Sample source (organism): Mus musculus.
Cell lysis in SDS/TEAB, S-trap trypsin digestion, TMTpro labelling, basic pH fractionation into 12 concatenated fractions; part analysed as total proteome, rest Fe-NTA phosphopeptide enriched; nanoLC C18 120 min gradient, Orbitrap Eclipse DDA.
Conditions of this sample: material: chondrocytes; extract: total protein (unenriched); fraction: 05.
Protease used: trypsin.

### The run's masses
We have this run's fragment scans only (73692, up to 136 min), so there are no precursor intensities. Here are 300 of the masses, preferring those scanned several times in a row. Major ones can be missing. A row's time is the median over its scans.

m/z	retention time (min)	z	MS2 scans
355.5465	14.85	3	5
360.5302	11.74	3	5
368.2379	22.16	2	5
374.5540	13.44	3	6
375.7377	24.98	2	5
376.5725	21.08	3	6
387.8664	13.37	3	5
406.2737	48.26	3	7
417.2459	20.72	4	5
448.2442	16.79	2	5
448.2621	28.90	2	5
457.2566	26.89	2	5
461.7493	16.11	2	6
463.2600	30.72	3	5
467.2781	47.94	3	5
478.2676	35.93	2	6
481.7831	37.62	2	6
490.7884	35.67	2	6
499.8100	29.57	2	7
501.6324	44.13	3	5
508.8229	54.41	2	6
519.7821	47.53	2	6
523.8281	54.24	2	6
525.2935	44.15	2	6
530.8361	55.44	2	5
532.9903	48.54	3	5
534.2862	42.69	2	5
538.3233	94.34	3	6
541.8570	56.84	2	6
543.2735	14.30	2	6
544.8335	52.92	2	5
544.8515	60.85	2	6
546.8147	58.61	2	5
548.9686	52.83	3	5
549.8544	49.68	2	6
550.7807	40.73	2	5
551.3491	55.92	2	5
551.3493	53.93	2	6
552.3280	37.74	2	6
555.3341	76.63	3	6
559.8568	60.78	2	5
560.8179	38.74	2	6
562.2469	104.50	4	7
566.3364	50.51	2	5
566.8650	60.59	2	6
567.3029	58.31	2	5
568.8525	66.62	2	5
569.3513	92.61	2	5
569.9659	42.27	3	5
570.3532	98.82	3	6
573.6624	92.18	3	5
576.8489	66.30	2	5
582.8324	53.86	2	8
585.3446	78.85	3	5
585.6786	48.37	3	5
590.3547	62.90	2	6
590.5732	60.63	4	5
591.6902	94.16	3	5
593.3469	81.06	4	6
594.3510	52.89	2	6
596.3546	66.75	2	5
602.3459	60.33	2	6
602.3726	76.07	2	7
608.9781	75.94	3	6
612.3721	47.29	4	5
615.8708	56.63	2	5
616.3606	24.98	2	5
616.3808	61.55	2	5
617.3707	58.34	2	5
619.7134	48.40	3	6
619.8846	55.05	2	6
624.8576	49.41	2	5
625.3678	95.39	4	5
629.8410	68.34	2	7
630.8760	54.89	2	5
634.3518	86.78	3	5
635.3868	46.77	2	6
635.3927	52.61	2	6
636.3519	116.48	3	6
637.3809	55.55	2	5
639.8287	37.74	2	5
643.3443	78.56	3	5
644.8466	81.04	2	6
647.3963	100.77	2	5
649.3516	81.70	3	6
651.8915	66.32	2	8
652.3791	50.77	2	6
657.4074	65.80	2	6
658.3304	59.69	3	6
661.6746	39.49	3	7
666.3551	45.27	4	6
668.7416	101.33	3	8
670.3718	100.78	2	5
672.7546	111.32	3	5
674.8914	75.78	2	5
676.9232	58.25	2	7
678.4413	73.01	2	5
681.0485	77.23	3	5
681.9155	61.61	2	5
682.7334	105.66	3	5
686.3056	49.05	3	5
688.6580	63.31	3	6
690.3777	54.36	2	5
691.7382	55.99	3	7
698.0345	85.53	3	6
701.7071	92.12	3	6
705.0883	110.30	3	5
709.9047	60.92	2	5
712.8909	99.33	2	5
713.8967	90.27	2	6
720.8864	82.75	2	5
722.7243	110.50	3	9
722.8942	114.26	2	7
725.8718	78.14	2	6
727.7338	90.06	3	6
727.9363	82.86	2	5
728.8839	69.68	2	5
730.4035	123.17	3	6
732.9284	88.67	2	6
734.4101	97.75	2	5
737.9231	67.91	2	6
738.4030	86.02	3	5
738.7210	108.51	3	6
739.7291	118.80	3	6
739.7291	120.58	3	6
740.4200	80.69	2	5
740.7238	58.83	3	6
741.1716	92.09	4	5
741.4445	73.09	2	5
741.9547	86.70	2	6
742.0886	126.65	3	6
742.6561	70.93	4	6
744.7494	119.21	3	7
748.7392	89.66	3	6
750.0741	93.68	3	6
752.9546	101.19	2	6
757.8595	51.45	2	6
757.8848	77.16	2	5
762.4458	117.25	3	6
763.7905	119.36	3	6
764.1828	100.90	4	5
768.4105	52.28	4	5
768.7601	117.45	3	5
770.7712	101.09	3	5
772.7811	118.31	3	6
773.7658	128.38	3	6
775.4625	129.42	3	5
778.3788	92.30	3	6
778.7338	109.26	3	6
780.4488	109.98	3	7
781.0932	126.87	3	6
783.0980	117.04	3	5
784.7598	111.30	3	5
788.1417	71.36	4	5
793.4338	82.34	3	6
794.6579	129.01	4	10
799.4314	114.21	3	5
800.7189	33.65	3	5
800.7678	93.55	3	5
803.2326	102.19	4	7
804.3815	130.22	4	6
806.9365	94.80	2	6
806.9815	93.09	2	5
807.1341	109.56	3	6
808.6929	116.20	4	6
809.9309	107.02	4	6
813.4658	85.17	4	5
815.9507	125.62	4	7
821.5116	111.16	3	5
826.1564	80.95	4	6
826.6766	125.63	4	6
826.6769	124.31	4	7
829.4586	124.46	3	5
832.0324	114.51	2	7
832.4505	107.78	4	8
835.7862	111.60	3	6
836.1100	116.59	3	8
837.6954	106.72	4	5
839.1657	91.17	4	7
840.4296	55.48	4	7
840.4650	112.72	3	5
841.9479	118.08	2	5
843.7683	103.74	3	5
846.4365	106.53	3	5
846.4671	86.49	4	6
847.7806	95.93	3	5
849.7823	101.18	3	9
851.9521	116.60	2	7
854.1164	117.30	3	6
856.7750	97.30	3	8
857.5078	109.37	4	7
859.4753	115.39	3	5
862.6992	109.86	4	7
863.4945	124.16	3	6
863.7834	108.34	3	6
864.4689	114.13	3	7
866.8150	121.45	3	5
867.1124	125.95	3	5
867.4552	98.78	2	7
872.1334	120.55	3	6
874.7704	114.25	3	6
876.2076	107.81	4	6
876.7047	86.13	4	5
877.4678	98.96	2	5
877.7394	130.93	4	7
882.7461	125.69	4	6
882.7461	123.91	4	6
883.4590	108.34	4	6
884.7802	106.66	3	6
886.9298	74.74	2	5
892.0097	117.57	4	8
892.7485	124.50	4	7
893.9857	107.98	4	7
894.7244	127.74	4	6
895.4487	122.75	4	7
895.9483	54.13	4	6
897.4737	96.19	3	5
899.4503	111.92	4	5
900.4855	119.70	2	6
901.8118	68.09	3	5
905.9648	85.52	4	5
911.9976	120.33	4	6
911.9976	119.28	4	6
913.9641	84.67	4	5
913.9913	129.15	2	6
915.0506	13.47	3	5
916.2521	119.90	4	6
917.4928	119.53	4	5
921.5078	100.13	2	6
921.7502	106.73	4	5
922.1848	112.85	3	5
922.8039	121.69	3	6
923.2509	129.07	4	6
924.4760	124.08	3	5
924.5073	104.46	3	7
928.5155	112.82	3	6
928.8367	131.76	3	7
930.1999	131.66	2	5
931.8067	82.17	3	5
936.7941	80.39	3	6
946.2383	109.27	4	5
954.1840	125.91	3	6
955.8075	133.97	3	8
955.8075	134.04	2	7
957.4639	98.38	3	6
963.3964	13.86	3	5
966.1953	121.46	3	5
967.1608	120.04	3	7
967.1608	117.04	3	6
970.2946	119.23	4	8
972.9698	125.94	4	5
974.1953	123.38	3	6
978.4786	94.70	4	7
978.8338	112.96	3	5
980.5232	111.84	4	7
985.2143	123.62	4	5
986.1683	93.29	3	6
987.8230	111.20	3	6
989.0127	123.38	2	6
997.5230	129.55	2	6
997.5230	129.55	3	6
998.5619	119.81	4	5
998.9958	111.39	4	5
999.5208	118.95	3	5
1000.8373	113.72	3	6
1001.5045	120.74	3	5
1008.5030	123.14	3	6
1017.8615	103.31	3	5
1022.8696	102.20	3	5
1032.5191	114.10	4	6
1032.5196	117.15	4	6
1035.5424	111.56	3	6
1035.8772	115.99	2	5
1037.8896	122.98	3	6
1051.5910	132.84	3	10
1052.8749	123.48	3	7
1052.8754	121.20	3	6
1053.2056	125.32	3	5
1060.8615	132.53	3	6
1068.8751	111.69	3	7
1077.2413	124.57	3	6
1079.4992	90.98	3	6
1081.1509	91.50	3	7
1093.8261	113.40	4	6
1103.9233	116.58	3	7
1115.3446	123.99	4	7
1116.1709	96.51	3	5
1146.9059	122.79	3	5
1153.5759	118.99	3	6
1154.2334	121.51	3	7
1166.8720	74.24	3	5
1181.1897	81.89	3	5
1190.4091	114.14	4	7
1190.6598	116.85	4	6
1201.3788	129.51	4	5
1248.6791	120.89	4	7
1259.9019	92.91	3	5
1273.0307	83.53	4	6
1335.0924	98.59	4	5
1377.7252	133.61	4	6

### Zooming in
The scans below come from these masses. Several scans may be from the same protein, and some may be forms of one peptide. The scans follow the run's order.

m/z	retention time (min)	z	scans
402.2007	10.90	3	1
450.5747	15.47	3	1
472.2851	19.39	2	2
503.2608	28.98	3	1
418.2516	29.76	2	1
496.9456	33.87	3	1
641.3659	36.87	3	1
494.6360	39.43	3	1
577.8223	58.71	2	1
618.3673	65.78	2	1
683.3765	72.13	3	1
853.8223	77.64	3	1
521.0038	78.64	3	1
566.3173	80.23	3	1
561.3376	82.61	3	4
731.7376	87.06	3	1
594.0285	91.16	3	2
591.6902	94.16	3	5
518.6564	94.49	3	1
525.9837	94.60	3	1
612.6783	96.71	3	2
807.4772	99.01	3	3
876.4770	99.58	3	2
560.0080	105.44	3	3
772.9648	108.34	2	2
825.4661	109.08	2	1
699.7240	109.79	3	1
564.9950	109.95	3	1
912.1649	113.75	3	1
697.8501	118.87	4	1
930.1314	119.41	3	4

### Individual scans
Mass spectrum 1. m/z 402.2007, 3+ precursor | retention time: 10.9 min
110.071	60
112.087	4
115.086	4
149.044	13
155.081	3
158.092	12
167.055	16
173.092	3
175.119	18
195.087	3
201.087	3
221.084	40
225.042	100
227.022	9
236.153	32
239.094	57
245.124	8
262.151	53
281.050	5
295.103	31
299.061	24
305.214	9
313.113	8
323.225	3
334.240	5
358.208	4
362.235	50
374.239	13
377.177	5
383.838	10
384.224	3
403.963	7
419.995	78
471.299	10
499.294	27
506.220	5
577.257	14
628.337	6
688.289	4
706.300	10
Annotated peaks:
  175.12 y1 +R
  262.15 y2 +S
  377.18 y3 +D
  506.22 y4 +E
  577.26 y5 +A
  706.30 y6 +E
  362.24 b1 +(tmtpro)-G
  499.29 b2 +H
  628.34 b3 +E
  158.09 y1-NH3
  245.12 y2-NH3
  688.29 y6-H2O
  334.24 a1
  471.30 a2
  110.07 imm H
  112.09 imm R-NH3
  305.21 tag ion
Rank 1: (tmtpro)-GHEAEDSR
Estimated confidence: confident, 99%

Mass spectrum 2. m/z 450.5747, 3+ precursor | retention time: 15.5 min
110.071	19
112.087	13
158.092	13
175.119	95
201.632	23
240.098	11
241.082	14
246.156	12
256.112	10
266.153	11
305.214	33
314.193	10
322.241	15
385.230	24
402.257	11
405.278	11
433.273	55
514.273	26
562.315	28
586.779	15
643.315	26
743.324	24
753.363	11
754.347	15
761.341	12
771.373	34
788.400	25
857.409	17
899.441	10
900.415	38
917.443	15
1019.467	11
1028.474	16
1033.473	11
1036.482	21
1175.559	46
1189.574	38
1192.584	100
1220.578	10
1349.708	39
Annotated peaks:
  175.12 y1 +R
  402.26 y3 +AR
  201.63 y3^2
  266.15 y4^2 +E
  788.40 y6 +QE
  917.44 y7 +E
  433.27 b1 +(tmtpro)-Q
  562.32 b2 +E
  158.09 y1-NH3
  314.19 y2-NH3
  385.23 y3-NH3
  514.27 y4-NH3
  643.32 y5-NH3
  771.37 y6-NH3
  900.42 y7-NH3
  405.28 a1
  1349.71 precursor
  112.09 imm R-NH3
  305.21 tag ion
Rank 1: (tmtpro)-QEQEEARR
Estimated confidence: confident, 99%

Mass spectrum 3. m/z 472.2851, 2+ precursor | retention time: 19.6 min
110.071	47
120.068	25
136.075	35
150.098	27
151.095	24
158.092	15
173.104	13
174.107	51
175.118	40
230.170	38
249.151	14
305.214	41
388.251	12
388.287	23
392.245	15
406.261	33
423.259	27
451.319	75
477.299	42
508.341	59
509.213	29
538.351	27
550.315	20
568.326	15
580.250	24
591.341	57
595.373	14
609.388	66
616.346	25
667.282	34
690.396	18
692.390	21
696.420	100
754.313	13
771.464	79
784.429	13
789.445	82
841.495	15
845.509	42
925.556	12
Annotated peaks: none made
Rank 1: unidentified

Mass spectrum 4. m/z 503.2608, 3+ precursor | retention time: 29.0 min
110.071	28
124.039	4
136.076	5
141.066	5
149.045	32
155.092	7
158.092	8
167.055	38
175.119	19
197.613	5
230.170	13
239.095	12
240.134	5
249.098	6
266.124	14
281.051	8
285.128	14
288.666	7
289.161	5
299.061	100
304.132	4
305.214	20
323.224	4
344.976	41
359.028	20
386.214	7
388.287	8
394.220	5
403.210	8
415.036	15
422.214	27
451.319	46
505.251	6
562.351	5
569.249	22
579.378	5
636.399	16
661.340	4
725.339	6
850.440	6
Annotated peaks: none made
Rank 1: no confident match

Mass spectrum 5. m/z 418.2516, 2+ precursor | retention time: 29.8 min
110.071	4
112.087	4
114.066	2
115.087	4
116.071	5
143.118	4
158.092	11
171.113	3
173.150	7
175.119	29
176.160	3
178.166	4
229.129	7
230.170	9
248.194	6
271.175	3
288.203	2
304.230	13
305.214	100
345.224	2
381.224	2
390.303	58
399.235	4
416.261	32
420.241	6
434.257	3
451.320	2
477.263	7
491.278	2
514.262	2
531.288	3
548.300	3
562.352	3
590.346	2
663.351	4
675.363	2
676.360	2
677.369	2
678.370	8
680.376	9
Annotated peaks: none made
Rank 1: unassigned

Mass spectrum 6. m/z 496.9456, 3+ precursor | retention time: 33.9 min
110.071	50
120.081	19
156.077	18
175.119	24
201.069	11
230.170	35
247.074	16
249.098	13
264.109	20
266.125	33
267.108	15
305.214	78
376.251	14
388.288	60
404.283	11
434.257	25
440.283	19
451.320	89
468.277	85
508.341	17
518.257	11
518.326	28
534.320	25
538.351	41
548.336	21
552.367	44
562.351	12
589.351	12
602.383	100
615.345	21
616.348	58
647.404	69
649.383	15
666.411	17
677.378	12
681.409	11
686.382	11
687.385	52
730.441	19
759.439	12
Annotated peaks:
  451.32 y1 +K(tmtpro)
  552.37 y2 +T
  376.25 b1 +(tmtpro)-A
  548.34 b3 +TA
  677.38 b4 +E
  649.38 a4
  305.21 tag ion
Rank 1: (tmtpro)-ATAEEMTK(tmtpro)
Estimated confidence: fairly confident, 90%

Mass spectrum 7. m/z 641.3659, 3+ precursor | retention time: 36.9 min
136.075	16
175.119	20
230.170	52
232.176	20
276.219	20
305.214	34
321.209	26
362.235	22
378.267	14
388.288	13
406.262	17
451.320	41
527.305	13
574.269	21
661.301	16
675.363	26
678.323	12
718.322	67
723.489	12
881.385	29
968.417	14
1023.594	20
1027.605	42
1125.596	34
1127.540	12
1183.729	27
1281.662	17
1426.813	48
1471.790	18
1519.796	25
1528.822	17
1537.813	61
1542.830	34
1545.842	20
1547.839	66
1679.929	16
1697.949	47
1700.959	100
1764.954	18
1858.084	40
Annotated peaks:
  451.32 y1 +K(tmtpro)
  1183.73 y5
  406.26 b1 +(tmtpro)-T
  1471.79 b8
  675.36 b4-CH4SO
  378.27 a1
  305.21 tag ion
Rank 1: (tmtpro)-TM(ox)ADGNEK(tmtpro)K(tmtpro)
Estimated confidence: fairly confident, 90%

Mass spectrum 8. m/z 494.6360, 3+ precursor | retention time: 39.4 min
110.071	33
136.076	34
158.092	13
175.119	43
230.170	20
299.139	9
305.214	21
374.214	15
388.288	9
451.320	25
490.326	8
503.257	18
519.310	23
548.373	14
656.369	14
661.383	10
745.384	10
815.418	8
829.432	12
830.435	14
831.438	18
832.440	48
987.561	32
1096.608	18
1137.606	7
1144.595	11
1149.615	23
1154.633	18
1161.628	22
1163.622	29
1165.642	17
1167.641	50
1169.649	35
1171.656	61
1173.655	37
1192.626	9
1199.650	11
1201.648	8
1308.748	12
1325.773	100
Annotated peaks:
  175.12 y1 +R
  374.21 y3 +QA
  503.26 y4 +E
  745.38 y6 +LE
  490.33 b3^2 +(tmtpro)-K(tmtpro)LE
  158.09 y1-NH3
  305.21 tag ion
Rank 1: (tmtpro)-K(tmtpro)LEEQAR
Estimated confidence: fairly confident, 90%

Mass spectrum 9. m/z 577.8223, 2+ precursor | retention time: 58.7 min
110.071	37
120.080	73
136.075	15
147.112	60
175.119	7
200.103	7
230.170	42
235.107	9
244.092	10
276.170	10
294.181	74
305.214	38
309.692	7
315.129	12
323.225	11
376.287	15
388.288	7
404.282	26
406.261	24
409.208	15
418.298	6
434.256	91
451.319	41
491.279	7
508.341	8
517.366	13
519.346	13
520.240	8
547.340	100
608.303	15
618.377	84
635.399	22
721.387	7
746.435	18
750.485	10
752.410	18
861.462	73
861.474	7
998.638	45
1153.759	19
Annotated peaks:
  175.12 y1 +R
  608.30 y6
  721.39 y7 +L
  434.26 b1 +(tmtpro)-E
  547.34 b2 +L
  618.38 b3 +A
  520.24 y5-NH3
  861.46 b6-H2O
  406.26 a1
  519.35 a2
  305.21 tag ion
Rank 1: (tmtpro)-ELASSSTR
Estimated confidence: leaning, 65%

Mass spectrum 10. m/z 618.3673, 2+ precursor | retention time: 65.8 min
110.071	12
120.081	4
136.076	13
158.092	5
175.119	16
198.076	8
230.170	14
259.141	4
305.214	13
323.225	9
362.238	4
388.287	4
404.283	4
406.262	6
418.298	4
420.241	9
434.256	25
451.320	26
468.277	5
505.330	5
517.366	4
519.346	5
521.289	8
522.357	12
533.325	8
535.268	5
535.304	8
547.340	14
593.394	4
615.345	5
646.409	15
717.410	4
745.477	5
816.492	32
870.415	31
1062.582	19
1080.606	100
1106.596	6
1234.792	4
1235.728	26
Annotated peaks:
  175.12 y1 +R
  816.49 y7
  420.24 b1 +(tmtpro)-D
  533.33 b2 +L
  646.41 b3 +L
  745.48 b4 +V
  158.09 y1-NH3
  259.14 y2-NH3
  505.33 a2
  1235.73 precursor
  305.21 tag ion
Rank 1: (tmtpro)-DLLVTNTR
Estimated confidence: confident, 99%

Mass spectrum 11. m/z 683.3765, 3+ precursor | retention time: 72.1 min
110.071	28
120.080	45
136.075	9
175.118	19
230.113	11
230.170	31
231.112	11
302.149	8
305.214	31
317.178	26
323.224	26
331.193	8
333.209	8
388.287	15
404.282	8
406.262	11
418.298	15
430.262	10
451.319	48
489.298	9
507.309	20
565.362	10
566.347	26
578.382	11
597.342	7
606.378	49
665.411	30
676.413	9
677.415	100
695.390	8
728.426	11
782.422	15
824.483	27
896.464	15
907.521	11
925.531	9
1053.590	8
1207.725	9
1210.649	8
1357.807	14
Annotated peaks:
  451.32 y1 +K(tmtpro)
  566.35 y2 +D
  695.39 y3 +E
  782.42 y4 +S
  896.46 y5 +N
  406.26 b1 +(tmtpro)-T
  507.31 b2 +T
  606.38 b3 +V
  677.42 b4 +A
  824.48 b5 +F
  925.53 b6 +T
  1053.59 b7 +Q
  489.30 b2-H2O
  907.52 b6-H2O
  578.38 a3
  230.11 int(TQ)
  120.08 imm F
  305.21 tag ion
Rank 1: (tmtpro)-TTVAFTQVNSEDK(tmtpro)
Estimated confidence: confident, 99%

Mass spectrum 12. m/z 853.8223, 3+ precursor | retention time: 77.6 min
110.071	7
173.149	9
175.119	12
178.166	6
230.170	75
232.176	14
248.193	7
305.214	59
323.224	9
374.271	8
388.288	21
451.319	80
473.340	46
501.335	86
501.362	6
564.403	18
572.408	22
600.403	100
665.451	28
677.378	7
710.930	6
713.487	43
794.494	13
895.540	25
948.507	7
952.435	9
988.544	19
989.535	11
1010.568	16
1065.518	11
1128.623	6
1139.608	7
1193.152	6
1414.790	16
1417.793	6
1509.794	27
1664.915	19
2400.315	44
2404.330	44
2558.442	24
Annotated peaks:
  451.32 y1 +K(tmtpro)
  564.40 y2 +I
  665.45 y3 +T
  794.49 y4 +E
  895.54 y5 +T
  1010.57 y6 +D
  1139.61 y7 +E
  501.34 b2 +(tmtpro)-PV
  600.40 b3 +V
  713.49 b4 +I
  988.54 b6 +C(cam)D
  710.93 b7^2 +K(tmtpro)
  1664.92 b9 +ED
  374.27 a1
  473.34 a2
  572.41 a3
  677.38 int(DK(tmtpro)E)
  305.21 tag ion
Rank 1: (tmtpro)-PVVIC(cam)DK(tmtpro)EDTETIK(tmtpro)
Estimated confidence: confident, 99%

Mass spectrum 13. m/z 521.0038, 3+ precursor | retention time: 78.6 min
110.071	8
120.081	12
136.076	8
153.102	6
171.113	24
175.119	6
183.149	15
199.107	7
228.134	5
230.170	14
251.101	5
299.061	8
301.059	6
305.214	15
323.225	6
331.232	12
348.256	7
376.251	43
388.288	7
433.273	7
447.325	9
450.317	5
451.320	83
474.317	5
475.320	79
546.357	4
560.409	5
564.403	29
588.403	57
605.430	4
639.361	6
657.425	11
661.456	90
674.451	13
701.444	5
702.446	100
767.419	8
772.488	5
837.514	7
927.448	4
Annotated peaks:
  451.32 y1 +K(tmtpro)
  564.40 y2 +I
  661.46 y3 +P
  331.23 y3^2
  376.25 b1 +(tmtpro)-A
  475.32 b2 +V
  588.40 b3 +L
  702.45 b4 +N
  348.26 a1
  447.33 a2
  560.41 a3
  674.45 a4
  171.11 int(PT-CO)
  199.11 int(PT)
  228.13 int(LN)
  305.21 tag ion
Rank 1: (tmtpro)-AVLNPTPIK(tmtpro)
Estimated confidence: confident, 99%

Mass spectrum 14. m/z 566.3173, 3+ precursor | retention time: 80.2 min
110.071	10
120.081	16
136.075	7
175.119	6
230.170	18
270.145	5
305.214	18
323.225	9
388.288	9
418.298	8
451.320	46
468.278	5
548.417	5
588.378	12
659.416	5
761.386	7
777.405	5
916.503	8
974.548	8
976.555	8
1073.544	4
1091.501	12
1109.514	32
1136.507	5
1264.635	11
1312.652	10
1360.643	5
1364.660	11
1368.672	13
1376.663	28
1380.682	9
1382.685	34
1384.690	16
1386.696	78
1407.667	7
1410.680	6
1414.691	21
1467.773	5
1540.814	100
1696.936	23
Annotated peaks:
  451.32 y1 +K(tmtpro)
  916.50 y6
  468.28 b1 +(tmtpro)-Y
  1696.94 precursor
  136.08 imm Y
  305.21 tag ion
Rank 1: (tmtpro)-YLAEVASGEK(tmtpro) with a sodium ion in place of a proton (+21.982 Da) (unlocalised)
Estimated confidence: tentative, 40%

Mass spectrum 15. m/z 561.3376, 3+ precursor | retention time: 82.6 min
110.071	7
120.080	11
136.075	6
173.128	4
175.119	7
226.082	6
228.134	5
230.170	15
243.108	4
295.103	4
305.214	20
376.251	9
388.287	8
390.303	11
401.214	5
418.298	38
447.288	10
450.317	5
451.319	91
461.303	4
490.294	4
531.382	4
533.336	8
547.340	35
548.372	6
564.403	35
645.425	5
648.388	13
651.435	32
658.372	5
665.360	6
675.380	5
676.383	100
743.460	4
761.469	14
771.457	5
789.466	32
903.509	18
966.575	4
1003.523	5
Annotated peaks:
  451.32 y1 +K(tmtpro)
  564.40 y2 +L
  651.44 y3 +S
  418.30 b1 +(tmtpro)-I
  547.34 b2 +E
  676.38 b3 +E
  789.47 b4 +L
  903.51 b5 +N
  658.37 b3-H2O
  771.46 b4-H2O
  390.30 a1
  648.39 a3
  761.47 a4
  228.13 int(LN)
  243.11 int(NQ)
  305.21 tag ion
Rank 1: (tmtpro)-IEELNQSLK(tmtpro)
Estimated confidence: confident, 99%

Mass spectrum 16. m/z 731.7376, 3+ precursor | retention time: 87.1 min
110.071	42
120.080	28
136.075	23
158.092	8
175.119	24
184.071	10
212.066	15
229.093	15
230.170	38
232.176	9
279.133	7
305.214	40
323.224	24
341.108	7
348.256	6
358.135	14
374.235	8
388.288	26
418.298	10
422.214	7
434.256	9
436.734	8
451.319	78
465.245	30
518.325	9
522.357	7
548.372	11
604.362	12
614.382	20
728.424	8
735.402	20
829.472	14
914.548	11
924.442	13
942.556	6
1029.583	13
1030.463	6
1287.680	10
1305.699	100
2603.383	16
Annotated peaks:
  451.32 y1 +K(tmtpro)
  614.38 y2 +Y
  728.42 y3 +N
  829.47 y4 +T
  942.56 y5 +I
  229.09 b2 +NN
  358.14 b3 +E
  212.07 b2-NH3
  341.11 b3-NH3
  422.21 int(IHNG)
  110.07 imm H
  120.08 imm F
  136.08 imm Y
  305.21 tag ion
Rank 1: NNEFIVIHNGIITNYK(tmtpro)
Estimated confidence: fairly confident, 90%

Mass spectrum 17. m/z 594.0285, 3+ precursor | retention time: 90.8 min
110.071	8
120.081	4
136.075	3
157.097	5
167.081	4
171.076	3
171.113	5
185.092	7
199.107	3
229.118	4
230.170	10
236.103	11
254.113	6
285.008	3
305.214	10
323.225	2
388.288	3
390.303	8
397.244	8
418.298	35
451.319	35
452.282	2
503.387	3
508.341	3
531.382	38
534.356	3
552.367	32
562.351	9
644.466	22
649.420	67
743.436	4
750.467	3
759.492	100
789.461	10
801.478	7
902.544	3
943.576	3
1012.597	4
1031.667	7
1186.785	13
Annotated peaks:
  451.32 y1 +K(tmtpro)
  552.37 y2 +T
  649.42 y3 +P
  750.47 y4 +T
  418.30 b1 +(tmtpro)-L
  531.38 b2 +L
  644.47 b3 +L
  759.49 b4 +D
  943.58 b6 +PS
  534.36 y2-H2O
  1012.60 b7-H2O
  390.30 a1
  503.39 a2
  157.10 int(PS-CO)
  167.08 int(PS-H2O)
  171.11 int(TP-CO)
  185.09 int(PS)
  199.11 int(TP)
  229.12 int(LD)
  305.21 tag ion
Rank 1: (tmtpro)-LLLDPSSTPTK(tmtpro)
Estimated confidence: confident, 99%

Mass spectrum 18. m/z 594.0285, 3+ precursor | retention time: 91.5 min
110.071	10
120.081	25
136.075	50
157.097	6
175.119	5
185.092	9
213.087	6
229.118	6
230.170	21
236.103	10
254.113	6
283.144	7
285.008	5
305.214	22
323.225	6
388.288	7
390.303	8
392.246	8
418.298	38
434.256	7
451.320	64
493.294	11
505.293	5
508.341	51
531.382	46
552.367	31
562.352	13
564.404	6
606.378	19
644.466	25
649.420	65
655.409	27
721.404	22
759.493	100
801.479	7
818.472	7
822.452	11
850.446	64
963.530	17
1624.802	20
Same precursor as scan 17. Shared peaks include that scan's b1, b2, b3, b4, y1, y2 and y3.
Annotated peaks:
  451.32 y1 +K(tmtpro)
  552.37 y2 +T
  649.42 y3 +P
  418.30 b1 +(tmtpro)-L
  531.38 b2 +L
  644.47 b3 +L
  759.49 b4 +D
  390.30 a1
  157.10 int(PS-CO)
  185.09 int(PS)
  213.09 int(DP)
  229.12 int(LD)
  305.21 tag ion
Rank 1: (tmtpro)-LLLDPSSTPTK(tmtpro)
Estimated confidence: confident, 99%

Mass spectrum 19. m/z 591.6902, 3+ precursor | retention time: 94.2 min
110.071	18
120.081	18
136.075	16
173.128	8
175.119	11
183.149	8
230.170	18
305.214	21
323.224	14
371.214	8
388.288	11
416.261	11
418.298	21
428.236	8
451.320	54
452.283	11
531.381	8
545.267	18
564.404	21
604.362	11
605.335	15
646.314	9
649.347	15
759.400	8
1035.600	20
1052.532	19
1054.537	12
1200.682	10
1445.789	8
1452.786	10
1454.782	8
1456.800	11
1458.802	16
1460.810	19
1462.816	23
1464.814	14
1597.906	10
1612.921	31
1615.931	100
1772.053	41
Annotated peaks:
  451.32 y1 +K(tmtpro)
  564.40 y2 +L
  452.28 b1 +(tmtpro)-F
  605.34 b7^2
  120.08 imm F
  305.21 tag ion
Rank 1: (tmtpro)-FFERPLDLK(tmtpro)
Estimated confidence: fairly confident, 90%

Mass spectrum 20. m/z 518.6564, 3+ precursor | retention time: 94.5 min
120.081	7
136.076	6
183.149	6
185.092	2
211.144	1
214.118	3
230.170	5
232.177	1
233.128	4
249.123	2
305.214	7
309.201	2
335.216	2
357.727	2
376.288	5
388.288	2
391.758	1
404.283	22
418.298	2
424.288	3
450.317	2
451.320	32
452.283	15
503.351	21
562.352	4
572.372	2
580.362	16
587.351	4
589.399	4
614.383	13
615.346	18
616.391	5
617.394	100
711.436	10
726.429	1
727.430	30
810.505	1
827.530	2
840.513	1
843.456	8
Annotated peaks:
  451.32 y1 +K(tmtpro)
  580.36 y2 +E
  727.43 y3 +F
  840.51 y4 +L
  404.28 b1 +(tmtpro)-V
  503.35 b2 +V
  617.39 b3 +N
  827.53 b5 +PL
  562.35 y2-H2O
  810.51 b5-NH3
  376.29 a1
  589.40 a3
  183.15 int(PL-CO)
  211.14 int(PL)
  214.12 int(VN)
  120.08 imm F
  305.21 tag ion
Rank 1: (tmtpro)-VVNPLFEK(tmtpro)
Estimated confidence: confident, 99%

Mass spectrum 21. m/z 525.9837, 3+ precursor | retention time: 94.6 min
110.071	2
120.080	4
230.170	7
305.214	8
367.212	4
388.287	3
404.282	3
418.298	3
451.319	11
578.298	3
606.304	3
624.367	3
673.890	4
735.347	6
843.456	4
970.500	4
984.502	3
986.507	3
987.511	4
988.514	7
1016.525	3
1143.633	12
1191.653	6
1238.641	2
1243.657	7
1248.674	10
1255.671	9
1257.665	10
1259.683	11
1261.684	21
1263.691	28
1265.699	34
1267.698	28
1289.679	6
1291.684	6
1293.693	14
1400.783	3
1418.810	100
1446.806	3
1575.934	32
Annotated peaks: none made
Rank 1: no reliable match

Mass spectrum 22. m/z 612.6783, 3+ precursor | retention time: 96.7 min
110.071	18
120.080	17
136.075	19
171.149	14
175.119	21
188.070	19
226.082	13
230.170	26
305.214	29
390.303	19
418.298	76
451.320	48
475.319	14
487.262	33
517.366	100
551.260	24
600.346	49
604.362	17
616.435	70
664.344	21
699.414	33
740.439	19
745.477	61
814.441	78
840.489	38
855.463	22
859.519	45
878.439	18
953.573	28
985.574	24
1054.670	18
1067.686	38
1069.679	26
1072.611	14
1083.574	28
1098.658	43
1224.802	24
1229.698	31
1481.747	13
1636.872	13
Annotated peaks:
  175.12 y1 +R
  551.26 y4 +TQM(ox)
  664.34 y5 +L
  878.44 y7 +DV
  418.30 b1 +(tmtpro)-L
  517.37 b2 +V
  616.44 b3 +V
  745.48 b4 +E
  859.52 b5 +N
  487.26 y4-CH4SO
  600.35 y5-CH4SO
  699.41 y6-CH4SO
  814.44 y7-CH4SO
  390.30 a1
  305.21 tag ion
Rank 1: (tmtpro)-LVVENVDVLTQM(ox)R
Estimated confidence: confident, 99%

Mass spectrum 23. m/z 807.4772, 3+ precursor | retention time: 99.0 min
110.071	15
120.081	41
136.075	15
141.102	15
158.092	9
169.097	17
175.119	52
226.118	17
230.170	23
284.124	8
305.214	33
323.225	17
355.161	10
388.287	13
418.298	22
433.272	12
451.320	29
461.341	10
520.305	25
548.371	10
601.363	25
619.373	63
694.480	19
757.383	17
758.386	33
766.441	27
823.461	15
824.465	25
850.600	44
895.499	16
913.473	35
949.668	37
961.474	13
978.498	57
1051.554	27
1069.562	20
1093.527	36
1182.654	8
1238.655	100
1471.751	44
Annotated peaks:
  175.12 y1 +R
  978.50 y8
  1093.53 y9 +N(deam)
  1471.75 y13
  418.30 b1 +(tmtpro)-L
  850.60 b2 +K(tmtpro)
  949.67 b3 +V
  158.09 y1-NH3
  961.47 y8-NH3
  120.08 imm F
  305.21 tag ion
Rank 1: (tmtpro)-LK(tmtpro)VPPAIN(deam)QFTQALDR
Estimated confidence: fairly confident, 90%

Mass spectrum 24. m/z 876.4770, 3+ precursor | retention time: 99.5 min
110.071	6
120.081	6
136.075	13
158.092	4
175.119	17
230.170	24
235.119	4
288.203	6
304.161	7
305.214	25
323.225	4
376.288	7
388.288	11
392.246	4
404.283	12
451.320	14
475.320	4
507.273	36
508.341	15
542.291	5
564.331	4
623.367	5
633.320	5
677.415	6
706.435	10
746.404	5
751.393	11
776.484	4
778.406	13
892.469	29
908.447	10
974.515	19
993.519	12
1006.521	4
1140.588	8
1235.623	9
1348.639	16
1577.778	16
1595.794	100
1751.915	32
Annotated peaks:
  451.32 y1 +K(tmtpro)
  508.34 y2 +G
  623.37 y3 +D
  892.47 y6 +PGD
  392.25 b1 +(tmtpro)-S
  507.27 b2 +D
  751.39 b4 +PF
  993.52 b6 +LE
  1140.59 b7 +F
  120.08 imm F
  136.08 imm Y
  305.21 tag ion
Rank 1: (tmtpro)-SDPFLEFYK(tmtpro)PGDDGK(tmtpro)
Estimated confidence: confident, 99%
Likely also present: (tmtpro)-VAGMDVELTVEER (2+, m/z 876.46): y1 175.12, y2 304.16, b2 475.32, y5 633.32, y6 746.40, b5 778.41, y8 974.52, b7 1006.52, y12 1348.64

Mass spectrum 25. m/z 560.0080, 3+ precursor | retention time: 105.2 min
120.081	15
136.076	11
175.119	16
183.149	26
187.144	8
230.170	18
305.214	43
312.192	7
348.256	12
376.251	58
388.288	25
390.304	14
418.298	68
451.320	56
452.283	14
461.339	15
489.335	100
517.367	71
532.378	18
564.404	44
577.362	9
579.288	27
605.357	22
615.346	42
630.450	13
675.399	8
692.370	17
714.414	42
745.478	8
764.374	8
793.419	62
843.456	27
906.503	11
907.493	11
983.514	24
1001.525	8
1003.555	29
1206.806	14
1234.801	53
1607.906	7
Annotated peaks:
  451.32 y1 +K(tmtpro)
  564.40 y2 +L
  452.28 b1 +(tmtpro)-F
  615.35 b2 +Y
  714.41 b3 +V
  843.46 b4 +E
  1001.53 b6 +AS
  605.36 y8-NH3^2
  983.51 b6-H2O
  120.08 imm F
  136.08 imm Y
  305.21 tag ion
Rank 1: (tmtpro)-FYVEASILK(tmtpro)
Estimated confidence: confident, 99%

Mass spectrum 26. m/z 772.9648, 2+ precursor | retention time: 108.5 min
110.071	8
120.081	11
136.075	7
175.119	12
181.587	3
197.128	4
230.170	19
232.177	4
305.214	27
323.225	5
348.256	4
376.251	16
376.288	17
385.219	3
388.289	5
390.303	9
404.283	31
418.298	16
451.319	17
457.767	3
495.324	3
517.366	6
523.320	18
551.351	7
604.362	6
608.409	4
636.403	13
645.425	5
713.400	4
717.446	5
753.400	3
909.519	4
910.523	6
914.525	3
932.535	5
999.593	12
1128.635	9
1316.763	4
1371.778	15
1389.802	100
Annotated peaks:
  451.32 y1 +K(tmtpro)
  713.40 y3 +MM
  909.52 y5 +PV
  376.25 b1 +(tmtpro)-A
  523.32 b2 +F
  636.40 b3 +L
  348.26 a1
  495.32 a2
  608.41 a3
  120.08 imm F
  305.21 tag ion
Rank 1: (tmtpro)-AFLPVMMK(tmtpro)
Estimated confidence: confident, 98%

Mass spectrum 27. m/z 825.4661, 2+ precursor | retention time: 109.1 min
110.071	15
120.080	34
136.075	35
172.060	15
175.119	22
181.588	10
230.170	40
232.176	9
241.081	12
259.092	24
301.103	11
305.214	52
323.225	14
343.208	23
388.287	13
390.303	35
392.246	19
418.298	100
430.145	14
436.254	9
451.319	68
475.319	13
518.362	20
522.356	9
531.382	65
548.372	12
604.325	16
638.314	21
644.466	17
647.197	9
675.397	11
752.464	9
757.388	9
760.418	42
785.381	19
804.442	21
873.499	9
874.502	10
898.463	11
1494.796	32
Annotated peaks:
  451.32 y1 +K(tmtpro)
  752.46 y4 +GMI
  392.25 b1 +(tmtpro)-S
  638.31 b3 +MD
  785.38 b4 +F
  898.46 b5 +I
  757.39 a4
  120.08 imm F
  305.21 tag ion
Rank 1: (tmtpro)-SMDFIGMIK(tmtpro)
Estimated confidence: confident, 99%

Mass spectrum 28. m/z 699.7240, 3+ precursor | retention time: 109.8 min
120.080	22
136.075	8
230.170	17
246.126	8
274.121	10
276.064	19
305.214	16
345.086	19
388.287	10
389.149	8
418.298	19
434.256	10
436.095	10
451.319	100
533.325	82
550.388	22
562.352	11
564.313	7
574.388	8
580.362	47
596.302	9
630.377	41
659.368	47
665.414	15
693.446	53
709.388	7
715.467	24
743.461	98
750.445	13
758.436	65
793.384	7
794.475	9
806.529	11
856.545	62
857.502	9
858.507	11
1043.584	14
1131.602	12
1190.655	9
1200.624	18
Annotated peaks:
  451.32 y1 +K(tmtpro)
  580.36 y2 +E
  693.45 y3 +L
  806.53 y4 +I
  418.30 b1 +(tmtpro)-L
  533.33 b2 +D
  630.38 b3 +P
  743.46 b4 +I
  856.55 b5 +L
  1131.60 b7 +C(cam)D
  562.35 y2-H2O
  715.47 a4
  246.13 int(LC(cam)-CO)
  274.12 int(LC(cam))
  276.06 int(C(cam)D)
  389.15 int(LC(cam)D)
  436.10 int(C(cam)DC(cam))
  305.21 tag ion
Rank 1: (tmtpro)-LDPILC(cam)DC(cam)ILEK(tmtpro)
Estimated confidence: confident, 99%

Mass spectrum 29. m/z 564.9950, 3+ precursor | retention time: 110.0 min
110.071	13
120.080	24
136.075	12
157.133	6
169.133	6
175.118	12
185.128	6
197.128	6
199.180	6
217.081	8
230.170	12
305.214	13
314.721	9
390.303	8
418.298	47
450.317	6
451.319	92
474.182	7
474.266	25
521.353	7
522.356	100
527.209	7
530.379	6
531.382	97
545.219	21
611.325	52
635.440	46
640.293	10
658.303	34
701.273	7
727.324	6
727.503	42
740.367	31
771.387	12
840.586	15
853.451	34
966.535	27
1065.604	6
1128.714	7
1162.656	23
Annotated peaks:
  451.32 y1 +K(tmtpro)
  522.36 y2 +A
  635.44 y3 +L
  217.08 b2 +TD
  474.18 b4 +EQ
  545.22 b5 +A
  658.30 b6 +L
  771.39 b7 +L
  527.21 b5-H2O
  640.29 b6-H2O
  305.21 tag ion
Rank 1: TDEQALLSSILAK(tmtpro)
Estimated confidence: confident, 99%

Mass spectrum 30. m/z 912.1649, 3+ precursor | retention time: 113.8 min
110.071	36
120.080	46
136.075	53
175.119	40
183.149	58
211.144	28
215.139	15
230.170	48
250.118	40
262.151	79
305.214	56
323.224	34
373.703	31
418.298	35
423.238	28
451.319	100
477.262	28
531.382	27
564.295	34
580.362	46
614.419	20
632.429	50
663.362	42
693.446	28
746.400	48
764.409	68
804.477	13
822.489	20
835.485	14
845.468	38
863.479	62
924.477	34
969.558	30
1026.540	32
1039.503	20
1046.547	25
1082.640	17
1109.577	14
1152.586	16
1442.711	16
Annotated peaks:
  451.32 y1 +K(tmtpro)
  580.36 y2 +E
  693.45 y3 +L
  822.49 y4 +E
  969.56 y5 +F
  1082.64 y6 +L
  477.26 b2 +(tmtpro)-GD
  564.30 b3 +S
  663.36 b4 +V
  764.41 b5 +T
  863.48 b6 +V
  1026.54 b7 +Y
  1442.71 b12
  804.48 y4-H2O
  746.40 b5-H2O
  845.47 b6-H2O
  1109.58 b8-H2O
  835.49 a6
  183.15 int(PI-CO)
  211.14 int(PI)
  120.08 imm F
  136.08 imm Y
  305.21 tag ion
Rank 1: (tmtpro)-GDSVTVYTSGGNPILFELEK(tmtpro)
Estimated confidence: confident, 99%

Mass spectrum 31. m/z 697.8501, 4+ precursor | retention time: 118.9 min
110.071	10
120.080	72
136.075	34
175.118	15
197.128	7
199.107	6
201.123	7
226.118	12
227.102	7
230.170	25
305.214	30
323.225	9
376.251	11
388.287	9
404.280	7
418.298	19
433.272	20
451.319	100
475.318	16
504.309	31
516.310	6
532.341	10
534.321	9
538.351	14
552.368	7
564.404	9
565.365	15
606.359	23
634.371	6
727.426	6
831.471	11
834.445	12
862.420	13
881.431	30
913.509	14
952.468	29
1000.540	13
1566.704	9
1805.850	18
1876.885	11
Annotated peaks:
  451.32 y1 +K(tmtpro)
  862.42 y12^2
  433.27 b1 +(tmtpro)-Q
  504.31 b2 +A
  881.43 b5 +FDD
  952.47 b6 +A
  120.08 imm F
  136.08 imm Y
  305.21 tag ion
Rank 1: (tmtpro)-QAFDDAIAELDTLNEDSYK(tmtpro) with a sodium ion in place of a proton (+21.982 Da) (unlocalised)
Estimated confidence: tentative, 40%

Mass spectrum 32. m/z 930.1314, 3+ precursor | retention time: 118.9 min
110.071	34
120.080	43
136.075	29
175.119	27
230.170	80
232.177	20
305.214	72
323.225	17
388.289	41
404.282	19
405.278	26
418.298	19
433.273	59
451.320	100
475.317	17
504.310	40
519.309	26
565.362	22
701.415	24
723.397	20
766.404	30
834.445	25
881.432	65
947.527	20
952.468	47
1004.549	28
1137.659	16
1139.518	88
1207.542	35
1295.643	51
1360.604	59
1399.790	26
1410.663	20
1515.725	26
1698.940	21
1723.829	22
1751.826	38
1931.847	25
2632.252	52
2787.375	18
Annotated peaks:
  451.32 y1 +K(tmtpro)
  701.42 y3 +SY
  1410.66 y9
  1723.83 y12 +AEL
  433.27 b1 +(tmtpro)-Q
  504.31 b2 +A
  766.40 b4 +FD
  881.43 b5 +D
  952.47 b6 +A
  1515.73 b11
  405.28 a1
  120.08 imm F
  136.08 imm Y
  305.21 tag ion
Rank 1: (tmtpro)-QAFDDAIAELDTLNEDSYK(tmtpro), carrying a sodium ion in place of a proton (+21.982 Da) at an undetermined site
Estimated confidence: fairly confident, 90%

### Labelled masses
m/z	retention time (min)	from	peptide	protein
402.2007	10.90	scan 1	(tmtpro)-GHEAEDSR	Osbp
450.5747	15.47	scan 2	(tmtpro)-QEQEEARR	Cttn
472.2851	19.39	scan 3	unknown	-
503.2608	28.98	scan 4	unknown	-
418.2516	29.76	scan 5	unknown	-
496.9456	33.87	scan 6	(tmtpro)-ATAEEMTK(tmtpro)	Hdac2
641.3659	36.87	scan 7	(tmtpro)-TM(ox)ADGNEK(tmtpro)K(tmtpro)	Ywhah
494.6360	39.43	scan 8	(tmtpro)-K(tmtpro)LEEQAR	Cttn
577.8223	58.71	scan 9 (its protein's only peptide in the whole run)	(tmtpro)-ELASSSTR (uncertain)	Col17a1, if the peptide is right (rests on one peptide)
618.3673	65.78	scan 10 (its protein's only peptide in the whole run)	(tmtpro)-DLLVTNTR	Ptpra (rests on one peptide)
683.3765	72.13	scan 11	(tmtpro)-TTVAFTQVNSEDK(tmtpro)	Rpl7a
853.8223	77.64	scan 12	(tmtpro)-PVVIC(cam)DK(tmtpro)EDTETIK(tmtpro)	Gfpt1
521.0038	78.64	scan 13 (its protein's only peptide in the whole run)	(tmtpro)-AVLNPTPIK(tmtpro)	Rhog (rests on one peptide)
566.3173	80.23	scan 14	(tmtpro)-YLAEVASGEK(tmtpro), carrying a sodium ion in place of a proton (+21.982 Da) at an undetermined site (only a guess)	Ywhah, if the peptide is right
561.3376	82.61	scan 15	(tmtpro)-IEELNQSLK(tmtpro)	Vps35l
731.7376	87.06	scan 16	NNEFIVIHNGIITNYK(tmtpro)	Gfpt1
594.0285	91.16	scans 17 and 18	(tmtpro)-LLLDPSSTPTK(tmtpro)	Lamtor1
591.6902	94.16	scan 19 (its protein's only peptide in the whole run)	(tmtpro)-FFERPLDLK(tmtpro)	Tbc1d8b (rests on one peptide)
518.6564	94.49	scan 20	(tmtpro)-VVNPLFEK(tmtpro)	Rpl7a
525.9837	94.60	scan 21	unknown	-
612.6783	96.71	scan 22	(tmtpro)-LVVENVDVLTQM(ox)R	Nckap1
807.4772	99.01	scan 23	(tmtpro)-LK(tmtpro)VPPAIN(deam)QFTQALDR	Rpl7a
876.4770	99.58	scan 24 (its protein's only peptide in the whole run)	(tmtpro)-SDPFLEFYK(tmtpro)PGDDGK(tmtpro)	Cpne2 (rests on one peptide)
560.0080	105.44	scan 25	(tmtpro)-FYVEASILK(tmtpro)	Vps35l
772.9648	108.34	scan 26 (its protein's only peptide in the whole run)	(tmtpro)-AFLPVMMK(tmtpro)	Hsd17b11 (rests on one peptide)
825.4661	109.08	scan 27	(tmtpro)-SMDFIGMIK(tmtpro)	Vps35l
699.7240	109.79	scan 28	(tmtpro)-LDPILC(cam)DC(cam)ILEK(tmtpro)	Eif2d
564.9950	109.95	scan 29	TDEQALLSSILAK(tmtpro)	Lamtor1
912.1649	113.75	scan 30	(tmtpro)-GDSVTVYTSGGNPILFELEK(tmtpro)	Eif2d
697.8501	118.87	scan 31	(tmtpro)-QAFDDAIAELDTLNEDSYK(tmtpro) plus a sodium ion in place of a proton (+21.982 Da), site not determined (only a guess)	Ywhah, if the peptide is right
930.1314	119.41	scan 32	(tmtpro)-QAFDDAIAELDTLNEDSYK(tmtpro) plus a sodium ion in place of a proton (+21.982 Da), site not determined	Ywhah

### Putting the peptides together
- Scans 2 and 8: 2 peptides of Src substrate cortactin (Cttn, Q60598). These scans cover residues 382-396 of its 546 residues.
- Scans 7 and 32: 2 peptides of 14-3-3 protein eta (Ywhah, P68510). These scans cover residues 70-78 and 199-217 of its 246 residues. Scans 14 and 31 may belong here too.
- Scans 11, 20 and 23: 3 peptides of Large ribosomal subunit protein eL8 (Rpl7a, P12970). These scans cover residues 27-34, 74-89 and 200-212 of its 266 residues.
- Scans 12 and 16: 2 peptides of Glutamine--fructose-6-phosphate aminotransferase [isomerizing] 1 (Gfpt1, P47856). These scans cover residues 115-130 and 632-645 of its 697 residues.
- Scans 15, 25 and 27: 3 peptides of VPS35 endosomal protein-sorting factor-like (Vps35l, Q8BWQ6). These scans cover residues 188-196, 294-302 and 444-452 of its 963 residues.
- Scans 17, 18 and 29: 2 peptides of Ragulator complex protein LAMTOR1 (Lamtor1, Q9CQ22). These scans cover residues 21-31 and 48-60 of its 161 residues.
- Scans 28 and 30: 2 peptides of Eukaryotic translation initiation factor 2D (Eif2d, Q61211). These scans cover residues 58-77 and 422-433 of its 570 residues.